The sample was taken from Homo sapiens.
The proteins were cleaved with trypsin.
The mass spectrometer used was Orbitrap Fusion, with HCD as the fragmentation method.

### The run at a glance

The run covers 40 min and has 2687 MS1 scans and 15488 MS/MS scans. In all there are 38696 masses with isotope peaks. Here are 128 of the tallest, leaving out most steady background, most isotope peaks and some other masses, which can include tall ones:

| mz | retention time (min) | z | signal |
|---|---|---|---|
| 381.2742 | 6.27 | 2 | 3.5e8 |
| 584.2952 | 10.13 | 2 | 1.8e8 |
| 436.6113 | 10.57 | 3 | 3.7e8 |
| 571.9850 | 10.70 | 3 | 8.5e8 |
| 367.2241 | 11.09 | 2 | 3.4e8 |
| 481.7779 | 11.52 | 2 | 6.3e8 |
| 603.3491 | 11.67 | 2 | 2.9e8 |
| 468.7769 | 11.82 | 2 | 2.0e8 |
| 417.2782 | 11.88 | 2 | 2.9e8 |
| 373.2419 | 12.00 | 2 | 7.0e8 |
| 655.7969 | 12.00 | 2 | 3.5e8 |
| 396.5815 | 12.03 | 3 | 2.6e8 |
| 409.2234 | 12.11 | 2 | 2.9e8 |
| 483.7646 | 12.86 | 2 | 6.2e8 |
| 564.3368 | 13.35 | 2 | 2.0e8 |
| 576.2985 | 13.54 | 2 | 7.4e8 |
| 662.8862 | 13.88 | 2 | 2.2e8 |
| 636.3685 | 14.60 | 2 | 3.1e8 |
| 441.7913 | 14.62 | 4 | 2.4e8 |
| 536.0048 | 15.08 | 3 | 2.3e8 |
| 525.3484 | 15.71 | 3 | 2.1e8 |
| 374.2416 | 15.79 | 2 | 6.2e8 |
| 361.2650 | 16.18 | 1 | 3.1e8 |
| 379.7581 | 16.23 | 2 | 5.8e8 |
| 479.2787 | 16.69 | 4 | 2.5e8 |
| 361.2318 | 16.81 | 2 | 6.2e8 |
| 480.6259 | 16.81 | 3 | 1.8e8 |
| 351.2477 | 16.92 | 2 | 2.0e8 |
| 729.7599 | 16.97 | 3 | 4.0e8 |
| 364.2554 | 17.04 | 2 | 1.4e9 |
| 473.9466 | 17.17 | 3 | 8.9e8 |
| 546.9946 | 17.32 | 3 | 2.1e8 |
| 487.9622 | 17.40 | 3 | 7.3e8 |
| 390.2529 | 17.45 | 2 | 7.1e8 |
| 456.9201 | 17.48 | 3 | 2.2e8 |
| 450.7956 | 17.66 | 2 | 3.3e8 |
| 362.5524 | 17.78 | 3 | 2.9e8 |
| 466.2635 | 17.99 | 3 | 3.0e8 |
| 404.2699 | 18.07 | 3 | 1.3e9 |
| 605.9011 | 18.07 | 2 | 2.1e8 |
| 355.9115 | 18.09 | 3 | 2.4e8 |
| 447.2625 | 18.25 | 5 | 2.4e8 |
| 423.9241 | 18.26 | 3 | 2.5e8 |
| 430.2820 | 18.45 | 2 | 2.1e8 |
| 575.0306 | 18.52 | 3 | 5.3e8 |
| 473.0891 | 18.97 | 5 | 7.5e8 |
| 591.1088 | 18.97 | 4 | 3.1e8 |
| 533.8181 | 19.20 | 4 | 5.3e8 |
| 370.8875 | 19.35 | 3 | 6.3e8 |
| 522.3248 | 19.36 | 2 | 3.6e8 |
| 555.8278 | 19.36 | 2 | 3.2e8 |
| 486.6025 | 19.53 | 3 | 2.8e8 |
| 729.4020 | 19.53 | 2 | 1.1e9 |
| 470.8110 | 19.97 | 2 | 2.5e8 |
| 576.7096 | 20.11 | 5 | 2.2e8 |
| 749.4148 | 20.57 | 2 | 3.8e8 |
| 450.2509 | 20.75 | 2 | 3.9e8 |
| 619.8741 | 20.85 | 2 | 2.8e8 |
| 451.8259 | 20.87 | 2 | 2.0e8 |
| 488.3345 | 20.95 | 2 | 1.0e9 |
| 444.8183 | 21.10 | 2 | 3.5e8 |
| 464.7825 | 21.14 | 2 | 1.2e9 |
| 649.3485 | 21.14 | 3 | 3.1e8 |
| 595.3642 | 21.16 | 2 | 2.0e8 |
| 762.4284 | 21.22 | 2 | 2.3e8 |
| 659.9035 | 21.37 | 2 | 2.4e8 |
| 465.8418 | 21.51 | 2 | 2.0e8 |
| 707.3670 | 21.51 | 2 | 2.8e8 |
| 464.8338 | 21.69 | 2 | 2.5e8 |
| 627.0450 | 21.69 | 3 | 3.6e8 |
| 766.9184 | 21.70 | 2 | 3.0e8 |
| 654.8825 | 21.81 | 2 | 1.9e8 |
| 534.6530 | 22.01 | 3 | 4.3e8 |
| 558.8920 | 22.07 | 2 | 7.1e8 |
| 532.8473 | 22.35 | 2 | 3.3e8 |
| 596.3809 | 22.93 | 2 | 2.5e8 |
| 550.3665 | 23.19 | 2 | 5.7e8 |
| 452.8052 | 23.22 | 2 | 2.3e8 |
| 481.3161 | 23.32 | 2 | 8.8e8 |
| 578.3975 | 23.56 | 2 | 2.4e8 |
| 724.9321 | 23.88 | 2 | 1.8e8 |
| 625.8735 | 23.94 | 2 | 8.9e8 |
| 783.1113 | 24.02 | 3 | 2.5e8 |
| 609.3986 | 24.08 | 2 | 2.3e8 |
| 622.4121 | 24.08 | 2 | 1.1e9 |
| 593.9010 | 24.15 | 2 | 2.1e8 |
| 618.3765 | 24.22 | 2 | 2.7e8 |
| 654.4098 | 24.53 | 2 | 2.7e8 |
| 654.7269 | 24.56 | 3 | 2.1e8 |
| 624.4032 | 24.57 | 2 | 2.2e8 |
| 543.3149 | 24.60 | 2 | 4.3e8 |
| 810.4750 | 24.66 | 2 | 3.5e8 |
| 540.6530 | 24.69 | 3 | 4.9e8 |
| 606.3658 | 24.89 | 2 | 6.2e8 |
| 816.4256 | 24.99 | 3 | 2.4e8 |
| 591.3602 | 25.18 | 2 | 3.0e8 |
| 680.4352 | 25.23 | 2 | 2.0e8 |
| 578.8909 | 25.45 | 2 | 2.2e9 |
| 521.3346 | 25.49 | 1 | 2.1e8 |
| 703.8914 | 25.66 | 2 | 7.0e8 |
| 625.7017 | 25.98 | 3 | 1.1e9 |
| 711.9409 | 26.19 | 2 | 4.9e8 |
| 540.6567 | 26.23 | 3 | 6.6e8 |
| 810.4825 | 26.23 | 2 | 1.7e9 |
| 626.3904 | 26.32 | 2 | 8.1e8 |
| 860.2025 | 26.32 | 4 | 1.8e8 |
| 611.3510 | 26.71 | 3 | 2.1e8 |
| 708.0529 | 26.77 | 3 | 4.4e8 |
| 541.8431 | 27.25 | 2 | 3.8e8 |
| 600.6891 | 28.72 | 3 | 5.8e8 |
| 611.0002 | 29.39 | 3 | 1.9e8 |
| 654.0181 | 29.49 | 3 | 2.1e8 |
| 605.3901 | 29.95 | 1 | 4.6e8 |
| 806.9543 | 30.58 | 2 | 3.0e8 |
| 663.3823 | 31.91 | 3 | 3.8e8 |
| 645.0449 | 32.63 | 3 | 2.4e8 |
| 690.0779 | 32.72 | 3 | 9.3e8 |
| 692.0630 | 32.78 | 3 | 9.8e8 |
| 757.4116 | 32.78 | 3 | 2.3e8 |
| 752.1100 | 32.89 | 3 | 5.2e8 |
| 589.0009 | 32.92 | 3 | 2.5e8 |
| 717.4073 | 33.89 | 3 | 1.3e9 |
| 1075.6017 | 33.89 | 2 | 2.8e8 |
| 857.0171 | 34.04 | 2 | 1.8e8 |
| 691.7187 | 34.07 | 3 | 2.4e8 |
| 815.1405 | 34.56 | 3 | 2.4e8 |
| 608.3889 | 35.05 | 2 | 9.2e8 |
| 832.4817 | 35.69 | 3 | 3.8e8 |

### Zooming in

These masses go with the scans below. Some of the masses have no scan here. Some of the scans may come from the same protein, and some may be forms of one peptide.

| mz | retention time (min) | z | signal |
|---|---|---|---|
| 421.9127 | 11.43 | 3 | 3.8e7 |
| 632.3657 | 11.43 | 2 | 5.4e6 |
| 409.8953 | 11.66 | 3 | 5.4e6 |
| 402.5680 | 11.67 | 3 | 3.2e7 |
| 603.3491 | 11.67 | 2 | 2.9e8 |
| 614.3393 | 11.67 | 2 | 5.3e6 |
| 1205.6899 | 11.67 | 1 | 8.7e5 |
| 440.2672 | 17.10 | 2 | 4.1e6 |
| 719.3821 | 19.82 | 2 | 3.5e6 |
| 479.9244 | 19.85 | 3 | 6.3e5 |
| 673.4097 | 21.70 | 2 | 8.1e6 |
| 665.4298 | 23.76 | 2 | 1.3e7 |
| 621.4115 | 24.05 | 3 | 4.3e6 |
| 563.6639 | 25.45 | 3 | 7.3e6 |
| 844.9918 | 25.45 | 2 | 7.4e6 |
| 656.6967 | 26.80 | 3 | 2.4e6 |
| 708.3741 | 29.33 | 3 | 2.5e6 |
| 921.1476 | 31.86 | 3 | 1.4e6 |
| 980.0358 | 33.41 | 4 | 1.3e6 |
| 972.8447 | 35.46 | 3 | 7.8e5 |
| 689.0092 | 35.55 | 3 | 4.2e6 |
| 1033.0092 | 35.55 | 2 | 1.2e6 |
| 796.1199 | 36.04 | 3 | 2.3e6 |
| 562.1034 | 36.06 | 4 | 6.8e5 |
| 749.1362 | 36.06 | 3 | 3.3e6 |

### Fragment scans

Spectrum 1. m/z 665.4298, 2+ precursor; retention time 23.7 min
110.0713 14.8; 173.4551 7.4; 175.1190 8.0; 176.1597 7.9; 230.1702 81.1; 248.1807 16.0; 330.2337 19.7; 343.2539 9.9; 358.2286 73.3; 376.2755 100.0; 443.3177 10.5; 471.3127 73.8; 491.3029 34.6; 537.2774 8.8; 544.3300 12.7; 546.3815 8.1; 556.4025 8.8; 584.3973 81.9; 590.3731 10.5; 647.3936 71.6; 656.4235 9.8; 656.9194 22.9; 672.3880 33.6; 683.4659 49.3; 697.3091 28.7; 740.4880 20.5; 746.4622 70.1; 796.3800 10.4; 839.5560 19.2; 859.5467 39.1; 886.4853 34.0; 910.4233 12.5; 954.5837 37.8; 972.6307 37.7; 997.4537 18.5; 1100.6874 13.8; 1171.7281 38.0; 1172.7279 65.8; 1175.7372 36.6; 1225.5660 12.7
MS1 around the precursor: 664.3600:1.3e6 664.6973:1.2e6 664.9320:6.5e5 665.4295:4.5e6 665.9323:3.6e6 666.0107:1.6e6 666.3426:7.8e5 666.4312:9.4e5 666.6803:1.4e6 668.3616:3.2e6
Proposed sequence: [TMT6plex]-QLIVGVN[Deamidated]K[TMT6plex] (99%)
Labelled peaks: 230.1702 [intact tag], 330.2337 [a_1], 358.2286 [b_1], 376.2755 [y_1], 443.3177 [a_2], 471.3127 [b_2], 491.3029 [y_2], 556.4025 [a_3], 584.3973 [b_3], 590.3731 [y_3], 647.3936 [y_4], 656.4235 [p-18^2], 656.9194 [p-17^2], 683.4659 [b_4], 740.4880 [b_5], 746.4622 [y_5], 839.5560 [b_6], 859.5467 [y_6], 954.5837 [b_7], 972.6307 [y_7]

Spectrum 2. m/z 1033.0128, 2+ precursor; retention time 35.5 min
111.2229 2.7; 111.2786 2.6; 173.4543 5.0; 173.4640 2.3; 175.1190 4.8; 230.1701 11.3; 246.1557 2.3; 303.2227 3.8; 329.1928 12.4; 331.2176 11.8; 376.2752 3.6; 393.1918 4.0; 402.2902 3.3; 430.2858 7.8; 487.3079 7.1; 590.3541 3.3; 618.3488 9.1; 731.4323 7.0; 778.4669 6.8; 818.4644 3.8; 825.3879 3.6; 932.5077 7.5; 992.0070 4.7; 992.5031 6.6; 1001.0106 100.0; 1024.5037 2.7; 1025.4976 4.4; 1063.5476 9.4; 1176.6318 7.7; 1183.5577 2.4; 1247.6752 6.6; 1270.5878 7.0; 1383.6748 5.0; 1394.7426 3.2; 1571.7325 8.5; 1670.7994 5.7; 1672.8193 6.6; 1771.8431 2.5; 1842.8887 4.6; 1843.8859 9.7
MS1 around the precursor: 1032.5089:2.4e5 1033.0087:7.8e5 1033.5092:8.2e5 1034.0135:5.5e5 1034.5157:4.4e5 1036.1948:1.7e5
Proposed sequence: [TMT6plex]-TVGMLSNMIAFYDM[Oxidation]AR (99%)
Labelled peaks: 175.1190 [y_1], 230.1701 [intact tag], 246.1557 [y_2], 303.2227 [a_1], 329.1928 [y_3-64], 331.2176 [b_1], 393.1918 [y_3], 402.2902 [a_2], 430.2858 [b_2], 487.3079 [b_3], 590.3541 [a_4], 618.3488 [b_4], 731.4323 [b_5], 818.4644 [b_6], 825.3879 [y_7-64], 932.5077 [b_7], 1001.0106 [p-64^2], 1024.5037 [p-17^2], 1063.5476 [b_8], 1176.6318 [b_9], 1183.5577 [y_10-64], 1247.6752 [b_10], 1270.5878 [y_11-64], 1383.6748 [y_12-64], 1394.7426 [b_11], 1571.7325 [y_14-64], 1670.7994 [y_15-64], 1672.8193 [b_13]

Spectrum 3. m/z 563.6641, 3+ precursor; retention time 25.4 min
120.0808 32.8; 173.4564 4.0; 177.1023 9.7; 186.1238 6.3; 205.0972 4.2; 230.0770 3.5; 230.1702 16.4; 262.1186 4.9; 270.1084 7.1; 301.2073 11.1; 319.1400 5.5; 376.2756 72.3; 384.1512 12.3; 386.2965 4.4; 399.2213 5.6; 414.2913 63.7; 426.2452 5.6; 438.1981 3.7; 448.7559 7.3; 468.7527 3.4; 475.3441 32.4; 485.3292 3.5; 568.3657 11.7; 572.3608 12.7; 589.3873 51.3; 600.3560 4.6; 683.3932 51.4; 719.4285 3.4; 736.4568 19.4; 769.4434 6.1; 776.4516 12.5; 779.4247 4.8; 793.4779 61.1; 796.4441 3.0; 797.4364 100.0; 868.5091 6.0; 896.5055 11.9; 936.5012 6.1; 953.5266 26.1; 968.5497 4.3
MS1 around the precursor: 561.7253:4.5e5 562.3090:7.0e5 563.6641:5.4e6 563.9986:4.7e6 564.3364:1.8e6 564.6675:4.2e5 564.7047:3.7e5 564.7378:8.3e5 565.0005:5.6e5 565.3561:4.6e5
Proposed sequence: [TMT6plex]-ALPGDNVGFNVK[TMT6plex] (99%)
Labelled peaks: 120.0808 [immonium F], 177.1023 [internal-GF-28], 205.0972 [internal-GF], 230.0770 [internal-DN], 230.1702 [intact tag], 262.1186 [internal-FN], 270.1084 [internal-PGD], 301.2073 [b_1], 319.1400 [internal-GFN], 376.2756 [y_1], 384.1512 [internal-PGDN], 386.2965 [a_2], 414.2913 [b_2], 475.3441 [y_2], 568.3657 [b_4], 572.3608 [y_3-17], 589.3873 [y_3], 683.3932 [b_5], 719.4285 [y_4-17], 736.4568 [y_4], 769.4434 [a_6], 776.4516 [y_5-17], 779.4247 [b_6-18], 793.4779 [y_5], 797.4364 [b_6], 868.5091 [a_7], 896.5055 [b_7], 936.5012 [b_8-17], 953.5266 [b_8]

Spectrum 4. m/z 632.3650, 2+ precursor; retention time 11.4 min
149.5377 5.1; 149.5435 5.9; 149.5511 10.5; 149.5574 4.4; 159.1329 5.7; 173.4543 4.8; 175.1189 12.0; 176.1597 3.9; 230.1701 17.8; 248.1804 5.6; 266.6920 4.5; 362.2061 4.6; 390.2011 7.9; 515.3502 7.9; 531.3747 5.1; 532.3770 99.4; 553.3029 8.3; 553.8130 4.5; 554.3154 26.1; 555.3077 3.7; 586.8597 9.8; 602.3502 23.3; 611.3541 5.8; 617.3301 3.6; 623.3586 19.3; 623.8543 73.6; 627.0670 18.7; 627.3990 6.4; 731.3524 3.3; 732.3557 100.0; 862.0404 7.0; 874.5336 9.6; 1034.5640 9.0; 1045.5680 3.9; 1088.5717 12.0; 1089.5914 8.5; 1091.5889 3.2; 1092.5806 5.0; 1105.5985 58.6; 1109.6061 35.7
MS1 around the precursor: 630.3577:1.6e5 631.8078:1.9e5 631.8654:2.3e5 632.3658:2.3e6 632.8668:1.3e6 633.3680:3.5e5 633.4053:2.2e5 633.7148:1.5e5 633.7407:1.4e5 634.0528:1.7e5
Proposed sequence: [TMT6plex]-C[Carbamidomethyl]GGIDK[TMT6plex]R (98%)
Labelled peaks: 175.1189 [y_1], 230.1701 [intact tag], 362.2061 [a_1], 390.2011 [b_1], 515.3502 [y_2-17], 532.3770 [y_2], 617.3301 [b_4], 623.3586 [p-18^2], 623.8543 [p-17^2], 732.3557 [b_5], 874.5336 [y_6]

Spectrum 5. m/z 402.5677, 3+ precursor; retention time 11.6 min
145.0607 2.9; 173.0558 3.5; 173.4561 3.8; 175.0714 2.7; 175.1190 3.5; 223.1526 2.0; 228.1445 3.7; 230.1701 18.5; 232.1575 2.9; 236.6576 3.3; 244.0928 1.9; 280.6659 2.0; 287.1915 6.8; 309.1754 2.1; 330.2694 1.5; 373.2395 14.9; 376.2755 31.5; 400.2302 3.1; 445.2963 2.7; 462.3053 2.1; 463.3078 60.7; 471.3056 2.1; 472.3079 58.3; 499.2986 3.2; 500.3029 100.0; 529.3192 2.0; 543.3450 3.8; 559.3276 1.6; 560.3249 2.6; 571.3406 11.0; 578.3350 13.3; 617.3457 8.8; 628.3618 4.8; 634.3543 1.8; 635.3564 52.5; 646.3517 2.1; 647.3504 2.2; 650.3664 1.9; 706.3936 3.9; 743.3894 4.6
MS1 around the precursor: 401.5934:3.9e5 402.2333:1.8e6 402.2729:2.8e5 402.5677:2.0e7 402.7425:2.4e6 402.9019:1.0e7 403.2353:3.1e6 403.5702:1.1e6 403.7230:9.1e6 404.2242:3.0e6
Proposed sequence: [TMT6plex]-GNVAGDSK[TMT6plex] (99%)
Labelled peaks: 145.0607 [internal-GD-28], 173.0558 [internal-GD], 223.1526 [y_2-18^2], 230.1701 [intact tag], 232.1575 [y_2^2], 244.0928 [internal-AGD], 280.6659 [y_3-18^2], 287.1915 [b_1], 309.1754 [y_4-18^2], 373.2395 [a_2], 376.2755 [y_1], 445.2963 [y_2-18], 463.3078 [y_2], 472.3079 [a_3], 500.3029 [b_3], 543.3450 [a_4], 560.3249 [y_3-18], 571.3406 [b_4], 578.3350 [y_3], 617.3457 [y_4-18], 628.3618 [b_5], 635.3564 [y_4], 706.3936 [y_5], 743.3894 [b_6]

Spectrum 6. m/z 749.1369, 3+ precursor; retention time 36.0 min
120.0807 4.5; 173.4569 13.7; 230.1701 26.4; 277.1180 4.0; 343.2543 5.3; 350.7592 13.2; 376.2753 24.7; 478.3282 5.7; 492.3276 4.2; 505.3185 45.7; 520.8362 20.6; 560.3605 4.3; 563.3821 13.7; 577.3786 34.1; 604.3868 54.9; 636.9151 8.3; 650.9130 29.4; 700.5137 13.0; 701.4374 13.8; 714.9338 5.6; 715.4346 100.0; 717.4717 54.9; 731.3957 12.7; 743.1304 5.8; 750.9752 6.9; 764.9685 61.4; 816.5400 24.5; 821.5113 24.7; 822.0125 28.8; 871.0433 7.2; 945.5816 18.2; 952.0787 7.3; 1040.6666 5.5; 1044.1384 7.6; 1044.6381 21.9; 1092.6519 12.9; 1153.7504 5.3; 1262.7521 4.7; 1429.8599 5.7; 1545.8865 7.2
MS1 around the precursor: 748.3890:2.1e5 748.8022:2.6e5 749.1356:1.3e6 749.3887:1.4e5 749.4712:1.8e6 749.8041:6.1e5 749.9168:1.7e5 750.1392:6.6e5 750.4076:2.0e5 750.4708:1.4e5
Proposed sequence: [TMT6plex]-LK[TMT6plex]PWGLFEVLVEK[TMT6plex] (99%)
Labelled peaks: 120.0807 [immonium F], 230.1701 [intact tag], 277.1180 [internal-FE], 343.2543 [b_1], 350.7592 [b_2^2], 376.2753 [y_1], 492.3276 [b_4^2], 505.3185 [y_2], 520.8362 [b_5^2], 577.3786 [b_6^2], 604.3868 [y_3], 650.9130 [b_7^2], 700.5137 [b_2], 715.4346 [b_8^2], 717.4717 [y_4], 743.1304 [p-18^3], 764.9685 [b_9^2], 816.5400 [y_5], 821.5113 [b_10^2], 822.0125 [b_10^2 iso1], 871.0433 [b_11^2], 945.5816 [y_6], 952.0787 [y_12^2], 1040.6666 [b_5], 1092.6519 [y_7], 1153.7504 [b_6], 1262.7521 [y_9], 1429.8599 [b_8], 1545.8865 [y_11]

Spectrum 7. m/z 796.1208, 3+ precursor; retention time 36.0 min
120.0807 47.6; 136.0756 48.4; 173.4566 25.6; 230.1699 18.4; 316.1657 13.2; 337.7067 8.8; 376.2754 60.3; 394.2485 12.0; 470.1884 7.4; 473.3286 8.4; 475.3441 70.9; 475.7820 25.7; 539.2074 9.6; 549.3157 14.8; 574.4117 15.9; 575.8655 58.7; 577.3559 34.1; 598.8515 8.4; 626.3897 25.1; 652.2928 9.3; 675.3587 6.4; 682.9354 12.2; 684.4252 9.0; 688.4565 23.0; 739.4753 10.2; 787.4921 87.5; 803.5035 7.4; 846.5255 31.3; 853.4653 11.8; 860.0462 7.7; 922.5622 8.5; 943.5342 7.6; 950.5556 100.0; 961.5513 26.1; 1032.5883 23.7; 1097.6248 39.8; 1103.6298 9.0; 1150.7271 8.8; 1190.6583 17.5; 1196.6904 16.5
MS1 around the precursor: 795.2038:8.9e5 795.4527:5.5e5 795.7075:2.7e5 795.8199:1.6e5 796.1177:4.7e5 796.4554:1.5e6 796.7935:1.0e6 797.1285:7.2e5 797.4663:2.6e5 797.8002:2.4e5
Proposed sequence: [TMT6plex]-FSLPLYFVSAADGTNVVK[TMT6plex] (99%)
Labelled peaks: 120.0807 [immonium F], 136.0756 [immonium Y], 230.1699 [intact tag], 376.2754 [y_1], 475.3441 [y_2], 574.4117 [y_3], 577.3559 [b_3], 688.4565 [y_4], 787.4921 [b_5], 846.5255 [y_6], 922.5622 [a_6], 943.5342 [y_7-18], 950.5556 [b_6], 961.5513 [y_7], 1032.5883 [y_8], 1097.6248 [b_7], 1103.6298 [y_9], 1190.6583 [y_10], 1196.6904 [b_8]

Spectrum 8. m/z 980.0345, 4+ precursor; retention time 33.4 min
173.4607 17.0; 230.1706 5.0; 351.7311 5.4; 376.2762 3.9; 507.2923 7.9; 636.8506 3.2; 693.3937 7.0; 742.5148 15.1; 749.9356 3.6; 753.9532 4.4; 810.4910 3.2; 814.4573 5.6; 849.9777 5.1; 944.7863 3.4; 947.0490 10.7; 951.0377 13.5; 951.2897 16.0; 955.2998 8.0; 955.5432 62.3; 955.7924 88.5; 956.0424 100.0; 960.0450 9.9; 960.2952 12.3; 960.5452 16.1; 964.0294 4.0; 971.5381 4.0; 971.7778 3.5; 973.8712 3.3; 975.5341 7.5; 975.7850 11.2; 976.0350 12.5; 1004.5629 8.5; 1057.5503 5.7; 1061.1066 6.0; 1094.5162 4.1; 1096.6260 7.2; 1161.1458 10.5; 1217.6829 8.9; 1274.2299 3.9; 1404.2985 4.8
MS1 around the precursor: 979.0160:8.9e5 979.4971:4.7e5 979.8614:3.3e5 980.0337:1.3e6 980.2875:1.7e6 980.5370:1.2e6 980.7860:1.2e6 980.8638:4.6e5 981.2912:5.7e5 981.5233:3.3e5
Proposed sequence: [TMT6plex]-K[TMT6plex]DGNAS[Phospho]GTTLLEALDC[Carbamidomethyl]ILPPTRPTDK[TMT6plex]PLR (80%)
Labelled peaks: 230.1706 [intact tag], 351.7311 [b_2^2], 507.2923 [b_6-98^2], 636.8506 [b_9-98^2], 693.3937 [b_10-98^2], 742.5148 [y_4], 749.9356 [b_11-98^2], 753.9532 [y_11^2], 810.4910 [y_12^2], 814.4573 [b_12-98^2], 849.9777 [b_13-98^2], 947.0490 [y_14^2], 955.5432 [p-98^4], 955.7924 [p-98^4 iso1], 956.0424 [p-98^4 iso2], 964.0294 [b_15-98^2], 975.5341 [p-18^4], 975.7850 [p-17^4], 976.0350 [p-17^4 iso1], 1004.5629 [y_15^2], 1061.1066 [y_16^2], 1096.6260 [y_17^2], 1161.1458 [y_18^2], 1217.6829 [y_19^2], 1274.2299 [y_20^2]

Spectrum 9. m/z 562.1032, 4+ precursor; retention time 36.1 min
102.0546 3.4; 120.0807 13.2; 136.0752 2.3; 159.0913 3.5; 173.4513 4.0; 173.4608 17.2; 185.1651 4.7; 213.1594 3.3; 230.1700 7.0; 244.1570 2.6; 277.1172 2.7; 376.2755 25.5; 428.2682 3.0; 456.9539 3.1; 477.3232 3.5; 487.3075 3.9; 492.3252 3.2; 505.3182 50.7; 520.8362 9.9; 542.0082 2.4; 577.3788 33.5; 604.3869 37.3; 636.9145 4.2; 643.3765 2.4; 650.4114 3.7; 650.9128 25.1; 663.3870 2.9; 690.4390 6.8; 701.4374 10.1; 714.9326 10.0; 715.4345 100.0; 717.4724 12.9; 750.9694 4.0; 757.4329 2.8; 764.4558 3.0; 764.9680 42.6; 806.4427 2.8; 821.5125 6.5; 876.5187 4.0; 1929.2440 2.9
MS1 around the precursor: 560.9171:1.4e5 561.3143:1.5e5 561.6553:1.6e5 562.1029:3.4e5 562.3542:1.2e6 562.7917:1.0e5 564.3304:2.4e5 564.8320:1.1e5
Same neutral mass as scan 6, at another charge and at about the same time. Shared peaks include that scan's b_7^2, b_8^2, b_9^2, b_10^2, y_1, y_2, y_3 and y_4.
Proposed sequence: [TMT6plex]-LK[TMT6plex]PWGLFEVLVEK[TMT6plex] (99%)
Labelled peaks: 102.0546 [immonium E], 120.0807 [immonium F], 159.0913 [immonium W], 185.1651 [internal-VL-28], 213.1594 [internal-VL], 230.1700 [intact tag], 244.1570 [y_2-18^2], 277.1172 [internal-FE], 376.2755 [y_1], 487.3075 [y_2-18], 492.3252 [b_4^2], 505.3182 [y_2], 520.8362 [b_5^2], 577.3788 [b_6^2], 604.3869 [y_3], 650.9128 [b_7^2], 715.4345 [b_8^2], 717.4724 [y_4], 764.9680 [b_9^2], 821.5125 [b_10^2]

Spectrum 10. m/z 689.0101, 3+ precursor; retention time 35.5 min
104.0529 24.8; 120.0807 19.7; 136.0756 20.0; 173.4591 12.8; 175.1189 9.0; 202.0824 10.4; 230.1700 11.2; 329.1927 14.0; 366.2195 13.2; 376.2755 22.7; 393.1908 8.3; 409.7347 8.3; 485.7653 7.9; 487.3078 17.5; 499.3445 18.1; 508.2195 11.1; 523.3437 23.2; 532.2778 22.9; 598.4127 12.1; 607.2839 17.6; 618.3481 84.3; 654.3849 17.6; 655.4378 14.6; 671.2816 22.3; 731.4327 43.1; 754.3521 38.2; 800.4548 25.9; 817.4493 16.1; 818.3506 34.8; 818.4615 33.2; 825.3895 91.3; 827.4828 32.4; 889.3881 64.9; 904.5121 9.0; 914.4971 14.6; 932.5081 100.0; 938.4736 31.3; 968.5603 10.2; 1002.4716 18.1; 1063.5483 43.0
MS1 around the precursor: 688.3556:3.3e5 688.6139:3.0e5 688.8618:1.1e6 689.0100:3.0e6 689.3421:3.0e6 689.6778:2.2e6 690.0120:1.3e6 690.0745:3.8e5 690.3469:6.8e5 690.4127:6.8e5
Same neutral mass as scan 2, at another charge and at about the same time. Shared peaks include scan 2's b_3, b_4, b_5, b_6, b_7, b_8, y_1 and y_3.
Proposed sequence: [TMT6plex]-TVGMLSNMIAFYDM[Oxidation]AR (99%)
Labelled peaks: 104.0529 [immonium M], 120.0807 [immonium F], 136.0756 [immonium Y], 175.1189 [y_1], 202.0824 [internal-SN], 230.1700 [intact tag], 329.1927 [y_3-64], 393.1908 [y_3], 487.3078 [b_3], 508.2195 [y_4], 607.2839 [y_5-64], 618.3481 [b_4], 671.2816 [y_5], 731.4327 [b_5], 754.3521 [y_6-64], 800.4548 [b_6-18], 818.3506 [y_6], 818.4615 [b_6], 825.3895 [y_7-64], 889.3881 [y_7], 904.5121 [a_7], 914.4971 [b_7-18], 932.5081 [b_7], 938.4736 [y_8-64], 1002.4716 [y_8], 1063.5483 [b_8]
Likely co-fragmented peptide: [TMT6plex]-VVAVNDPFIDPEYM[Oxidation]VYMFK[TMT6plex] (4+, m/z 688.61): 376.2755 [y_1], 499.3445 [b_3], 523.3437 [y_2], 598.4127 [b_4], 654.3849 [y_3], 817.4493 [y_4], 827.4828 [b_6]

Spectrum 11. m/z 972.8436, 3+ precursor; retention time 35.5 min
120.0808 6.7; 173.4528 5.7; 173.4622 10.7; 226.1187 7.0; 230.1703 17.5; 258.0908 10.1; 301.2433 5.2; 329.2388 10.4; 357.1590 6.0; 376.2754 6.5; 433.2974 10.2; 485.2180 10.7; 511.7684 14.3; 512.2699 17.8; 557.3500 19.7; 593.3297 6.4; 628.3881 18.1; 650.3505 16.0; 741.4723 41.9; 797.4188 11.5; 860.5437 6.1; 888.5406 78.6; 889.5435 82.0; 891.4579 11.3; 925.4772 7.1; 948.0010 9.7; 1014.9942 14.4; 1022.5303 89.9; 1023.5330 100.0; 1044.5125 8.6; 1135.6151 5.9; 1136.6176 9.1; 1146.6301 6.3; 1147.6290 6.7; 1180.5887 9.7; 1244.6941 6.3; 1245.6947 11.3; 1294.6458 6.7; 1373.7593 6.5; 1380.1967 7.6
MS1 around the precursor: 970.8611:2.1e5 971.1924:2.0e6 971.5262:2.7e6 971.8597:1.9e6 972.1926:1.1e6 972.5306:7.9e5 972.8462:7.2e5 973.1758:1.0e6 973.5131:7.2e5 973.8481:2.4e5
Proposed sequence: unidentified

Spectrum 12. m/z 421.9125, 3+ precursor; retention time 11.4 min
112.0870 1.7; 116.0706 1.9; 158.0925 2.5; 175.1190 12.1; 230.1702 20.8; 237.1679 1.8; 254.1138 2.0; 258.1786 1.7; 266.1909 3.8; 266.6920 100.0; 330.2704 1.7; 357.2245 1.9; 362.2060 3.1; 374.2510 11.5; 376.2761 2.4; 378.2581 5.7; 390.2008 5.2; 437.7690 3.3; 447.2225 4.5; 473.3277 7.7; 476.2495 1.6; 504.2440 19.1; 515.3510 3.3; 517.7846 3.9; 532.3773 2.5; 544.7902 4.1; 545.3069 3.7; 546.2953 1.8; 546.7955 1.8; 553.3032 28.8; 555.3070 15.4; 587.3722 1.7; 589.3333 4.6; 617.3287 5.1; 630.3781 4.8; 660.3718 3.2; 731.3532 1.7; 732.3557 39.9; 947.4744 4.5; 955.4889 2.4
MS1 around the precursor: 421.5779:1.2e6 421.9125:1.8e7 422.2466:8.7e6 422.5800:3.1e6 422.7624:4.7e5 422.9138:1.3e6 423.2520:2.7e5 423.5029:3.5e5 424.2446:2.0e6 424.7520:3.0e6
Same neutral mass as scan 4, in a different charge state and at about the same time. Shared peaks include that scan's b_1, b_4, b_5, y_1 and y_2.
Proposed sequence: [TMT6plex]-C[Carbamidomethyl]GGIDK[TMT6plex]R (99%)
Labelled peaks: 112.0870 [immonium R-17], 158.0925 [y_1-17], 175.1190 [y_1], 230.1702 [intact tag], 258.1786 [y_2-17^2], 266.6920 [y_2^2], 362.2060 [a_1], 390.2008 [b_1], 437.7690 [y_6^2], 447.2225 [b_2], 476.2495 [a_3], 504.2440 [b_3], 515.3510 [y_2-17], 532.3773 [y_2], 545.3069 [b_6^2], 589.3333 [a_4], 617.3287 [b_4], 630.3781 [y_3-17], 732.3557 [b_5]

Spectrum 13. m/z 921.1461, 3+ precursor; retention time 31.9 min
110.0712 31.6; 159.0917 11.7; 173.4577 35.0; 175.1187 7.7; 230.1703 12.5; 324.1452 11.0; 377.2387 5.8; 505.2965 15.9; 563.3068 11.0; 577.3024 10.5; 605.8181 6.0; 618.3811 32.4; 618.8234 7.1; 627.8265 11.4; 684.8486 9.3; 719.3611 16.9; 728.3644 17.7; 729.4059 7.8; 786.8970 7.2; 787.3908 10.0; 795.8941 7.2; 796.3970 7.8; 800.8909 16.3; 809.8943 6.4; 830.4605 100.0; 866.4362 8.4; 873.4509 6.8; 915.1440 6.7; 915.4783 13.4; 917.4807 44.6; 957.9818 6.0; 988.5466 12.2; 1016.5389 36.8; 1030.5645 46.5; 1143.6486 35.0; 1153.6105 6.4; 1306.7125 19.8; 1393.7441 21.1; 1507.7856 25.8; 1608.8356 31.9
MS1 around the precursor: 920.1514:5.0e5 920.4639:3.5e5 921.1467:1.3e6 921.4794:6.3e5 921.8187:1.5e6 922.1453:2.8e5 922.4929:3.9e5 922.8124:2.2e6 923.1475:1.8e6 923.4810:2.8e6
Proposed sequence: [TMT6plex]-FQLPDWHTNSYLLSTNAQLQR (95%)
Labelled peaks: 110.0712 [immonium H], 159.0917 [immonium W], 175.1187 [y_1], 230.1703 [intact tag], 324.1452 [internal-WH], 377.2387 [b_1], 505.2965 [b_2], 577.3024 [b_7^2], 618.3811 [b_3], 618.8234 [b_8-18^2], 627.8265 [b_8^2], 684.8486 [b_9^2], 719.3611 [b_10-18^2], 728.3644 [b_10^2], 729.4059 [y_6], 800.8909 [b_11-18^2], 809.8943 [b_11^2], 830.4605 [b_5], 866.4362 [b_12^2], 873.4509 [y_15^2], 915.1440 [p-18^3], 915.4783 [p-17^3], 917.4807 [y_8], 957.9818 [b_14-17^2], 988.5466 [a_6], 1016.5389 [b_6], 1030.5645 [y_9], 1143.6486 [y_10], 1306.7125 [y_11], 1393.7441 [y_12], 1507.7856 [y_13], 1608.8356 [y_14]

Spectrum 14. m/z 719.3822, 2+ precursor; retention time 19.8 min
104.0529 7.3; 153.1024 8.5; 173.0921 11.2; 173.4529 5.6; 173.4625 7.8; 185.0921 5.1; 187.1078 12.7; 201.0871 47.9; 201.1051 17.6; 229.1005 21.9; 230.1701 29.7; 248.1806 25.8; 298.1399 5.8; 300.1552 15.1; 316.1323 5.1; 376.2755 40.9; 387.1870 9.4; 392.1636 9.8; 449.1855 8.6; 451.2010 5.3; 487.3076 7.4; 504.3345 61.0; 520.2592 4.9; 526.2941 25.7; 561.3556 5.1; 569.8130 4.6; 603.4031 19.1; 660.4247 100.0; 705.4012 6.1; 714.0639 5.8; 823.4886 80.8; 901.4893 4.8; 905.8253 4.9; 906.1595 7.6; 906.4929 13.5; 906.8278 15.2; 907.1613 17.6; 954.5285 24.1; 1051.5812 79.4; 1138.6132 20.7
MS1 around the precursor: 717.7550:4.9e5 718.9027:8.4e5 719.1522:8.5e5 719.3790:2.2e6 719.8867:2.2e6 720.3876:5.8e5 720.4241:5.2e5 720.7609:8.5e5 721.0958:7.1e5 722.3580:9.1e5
Proposed sequence: AEVSPMYGVQK[TMT6plex] (99%)
Labelled peaks: 104.0529 [immonium M], 173.0921 [a_2], 185.0921 [internal-SP], 187.1078 [internal-VS], 201.0871 [b_2], 201.1051 [internal-PM-28], 229.1005 [internal-PM], 230.1701 [intact tag], 300.1552 [b_3], 316.1323 [internal-SPM], 376.2755 [y_1], 387.1870 [b_4], 392.1636 [internal-PMY], 449.1855 [internal-PMYG], 451.2010 [internal-MYGV], 487.3076 [y_2-17], 504.3345 [y_2], 526.2941 [y_7^2], 569.8130 [y_8^2], 603.4031 [y_3], 660.4247 [y_4], 823.4886 [y_5], 954.5285 [y_6], 1051.5812 [y_7], 1138.6132 [y_8]

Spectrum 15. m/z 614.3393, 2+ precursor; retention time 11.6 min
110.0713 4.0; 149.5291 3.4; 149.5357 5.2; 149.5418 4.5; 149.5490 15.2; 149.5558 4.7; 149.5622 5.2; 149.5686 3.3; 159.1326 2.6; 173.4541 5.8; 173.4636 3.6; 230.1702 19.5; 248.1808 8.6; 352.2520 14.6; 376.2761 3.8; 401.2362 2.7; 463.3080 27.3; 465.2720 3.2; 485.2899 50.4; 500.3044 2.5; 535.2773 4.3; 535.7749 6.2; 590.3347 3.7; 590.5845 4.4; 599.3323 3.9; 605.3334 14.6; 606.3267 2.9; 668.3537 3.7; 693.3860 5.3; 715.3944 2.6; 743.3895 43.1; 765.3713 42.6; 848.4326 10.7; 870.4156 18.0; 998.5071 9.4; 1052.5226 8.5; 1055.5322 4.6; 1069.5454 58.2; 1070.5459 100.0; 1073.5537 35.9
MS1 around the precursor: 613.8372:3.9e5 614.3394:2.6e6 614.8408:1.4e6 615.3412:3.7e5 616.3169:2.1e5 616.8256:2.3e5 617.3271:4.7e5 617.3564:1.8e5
Relative to scan 5, the neutral mass is about 21.98 Da heavier. The peaks in common include scan 5's b_3, y_1 and y_2. Shifted by that mass: that scan's b_6 to 765.3713.
Proposed sequence: [TMT6plex]-GNVAGDSK[TMT6plex] + a sodium ion in place of a proton (+21.982 Da) (site open) (90%)
Labelled peaks: 230.1702 [intact tag], 376.2761 [y_1], 401.2362 [b_2], 463.3080 [y_2], 500.3044 [b_3], 605.3334 [p-18^2], 765.3713 [b_6]

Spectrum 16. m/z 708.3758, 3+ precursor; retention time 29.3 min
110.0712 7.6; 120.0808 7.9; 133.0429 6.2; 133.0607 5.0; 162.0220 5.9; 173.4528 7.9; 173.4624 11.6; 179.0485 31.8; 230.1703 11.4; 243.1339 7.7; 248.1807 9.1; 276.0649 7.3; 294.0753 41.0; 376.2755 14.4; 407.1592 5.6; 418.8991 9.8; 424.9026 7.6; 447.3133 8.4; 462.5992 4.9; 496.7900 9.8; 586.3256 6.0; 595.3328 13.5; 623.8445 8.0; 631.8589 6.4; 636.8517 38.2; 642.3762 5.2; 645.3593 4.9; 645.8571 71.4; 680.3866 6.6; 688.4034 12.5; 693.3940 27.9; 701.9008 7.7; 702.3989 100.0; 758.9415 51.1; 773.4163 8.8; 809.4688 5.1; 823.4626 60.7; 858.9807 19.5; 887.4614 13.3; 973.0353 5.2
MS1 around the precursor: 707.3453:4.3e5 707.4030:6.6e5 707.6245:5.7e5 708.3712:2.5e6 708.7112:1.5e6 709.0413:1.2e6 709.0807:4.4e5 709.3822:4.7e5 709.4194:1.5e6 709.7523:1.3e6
Proposed sequence: [TMT6plex]-K[TMT6plex]DGNASGTTLLEALDC[Carbamidomethyl] (99%)
Labelled peaks: 133.0429 [immonium C(cam)], 179.0485 [y_1], 230.1703 [intact tag], 243.1339 [internal-LE], 276.0649 [y_2-18], 294.0753 [y_2], 407.1592 [y_3], 586.3256 [b_8-18^2], 595.3328 [b_8^2], 636.8517 [b_9-18^2], 645.8571 [b_9^2], 693.3940 [b_10-18^2], 702.3989 [b_10^2], 758.9415 [b_11^2], 823.4626 [b_12^2], 858.9807 [b_13^2], 973.0353 [b_15^2]

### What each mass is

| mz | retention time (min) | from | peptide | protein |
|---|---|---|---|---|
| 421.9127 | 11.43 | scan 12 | [TMT6plex]-C[Carbamidomethyl]GGIDK[TMT6plex]R | EEF1A1 (or a close relative) |
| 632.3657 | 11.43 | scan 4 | [TMT6plex]-C[Carbamidomethyl]GGIDK[TMT6plex]R | EEF1A1 (or a close relative) |
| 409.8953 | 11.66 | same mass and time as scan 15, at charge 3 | [TMT6plex]-GNVAGDSK[TMT6plex] + a sodium ion in place of a proton (+21.982 Da) (site open) | EEF1A1 (or a close relative) |
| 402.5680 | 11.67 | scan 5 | [TMT6plex]-GNVAGDSK[TMT6plex] | EEF1A1 (or a close relative) |
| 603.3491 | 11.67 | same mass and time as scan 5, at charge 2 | [TMT6plex]-GNVAGDSK[TMT6plex] | EEF1A1 (or a close relative) |
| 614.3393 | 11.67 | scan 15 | [TMT6plex]-GNVAGDSK[TMT6plex] and a sodium ion in place of a proton (+21.982 Da), position not fixed by the fragments | EEF1A1 (or a close relative) |
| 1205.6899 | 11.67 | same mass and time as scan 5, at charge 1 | [TMT6plex]-GNVAGDSK[TMT6plex] | EEF1A1 (or a close relative) |
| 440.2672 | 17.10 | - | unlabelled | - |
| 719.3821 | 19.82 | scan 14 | AEVSPMYGVQK[TMT6plex] | GHITM |
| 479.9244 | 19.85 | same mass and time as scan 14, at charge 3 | AEVSPMYGVQK[TMT6plex] | GHITM |
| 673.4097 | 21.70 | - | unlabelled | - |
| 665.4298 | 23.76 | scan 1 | [TMT6plex]-QLIVGVN[Deamidated]K[TMT6plex] | EEF1A1 (or a close relative) |
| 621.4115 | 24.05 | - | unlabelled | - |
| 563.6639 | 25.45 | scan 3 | [TMT6plex]-ALPGDNVGFNVK[TMT6plex] | EEF1A1 (or a close relative) |
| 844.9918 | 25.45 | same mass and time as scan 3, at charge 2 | [TMT6plex]-ALPGDNVGFNVK[TMT6plex] | EEF1A1 (or a close relative) |
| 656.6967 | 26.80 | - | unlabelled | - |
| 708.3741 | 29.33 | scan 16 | [TMT6plex]-K[TMT6plex]DGNASGTTLLEALDC[Carbamidomethyl] | EEF1A1 (or a close relative) |
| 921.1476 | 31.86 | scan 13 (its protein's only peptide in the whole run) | [TMT6plex]-FQLPDWHTNSYLLSTNAQLQR | TEKT2 (rests on one peptide) |
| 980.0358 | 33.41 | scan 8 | [TMT6plex]-K[TMT6plex]DGNAS[Phospho]GTTLLEALDC[Carbamidomethyl]ILPPTRPTDK[TMT6plex]PLR (uncertain) | EEF1A1 (or a close relative), if the peptide is right |
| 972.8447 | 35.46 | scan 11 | unlabelled | - |
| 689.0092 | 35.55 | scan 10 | [TMT6plex]-TVGMLSNMIAFYDM[Oxidation]AR | ATP6V1A |
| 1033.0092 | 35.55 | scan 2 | [TMT6plex]-TVGMLSNMIAFYDM[Oxidation]AR | ATP6V1A |
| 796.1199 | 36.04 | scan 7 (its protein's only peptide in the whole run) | [TMT6plex]-FSLPLYFVSAADGTNVVK[TMT6plex] | RABL2A (or a close relative) (rests on one peptide) |
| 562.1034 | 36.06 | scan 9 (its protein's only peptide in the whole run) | [TMT6plex]-LK[TMT6plex]PWGLFEVLVEK[TMT6plex] | SRPK1 (rests on one peptide) |
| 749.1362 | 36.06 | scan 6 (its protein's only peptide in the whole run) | [TMT6plex]-LK[TMT6plex]PWGLFEVLVEK[TMT6plex] | SRPK1 (rests on one peptide) |

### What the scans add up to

- Scans 1, 3, 4, 5, 12, 15 and 16: 5 peptides of Elongation factor 1-alpha 1 (EEF1A1, P68104). These scans cover residues 31-37, 147-154, 219-234, 302-313 and 323-330 of its 462 residues. Each could also come from a close relative. Scan 8 may belong here too.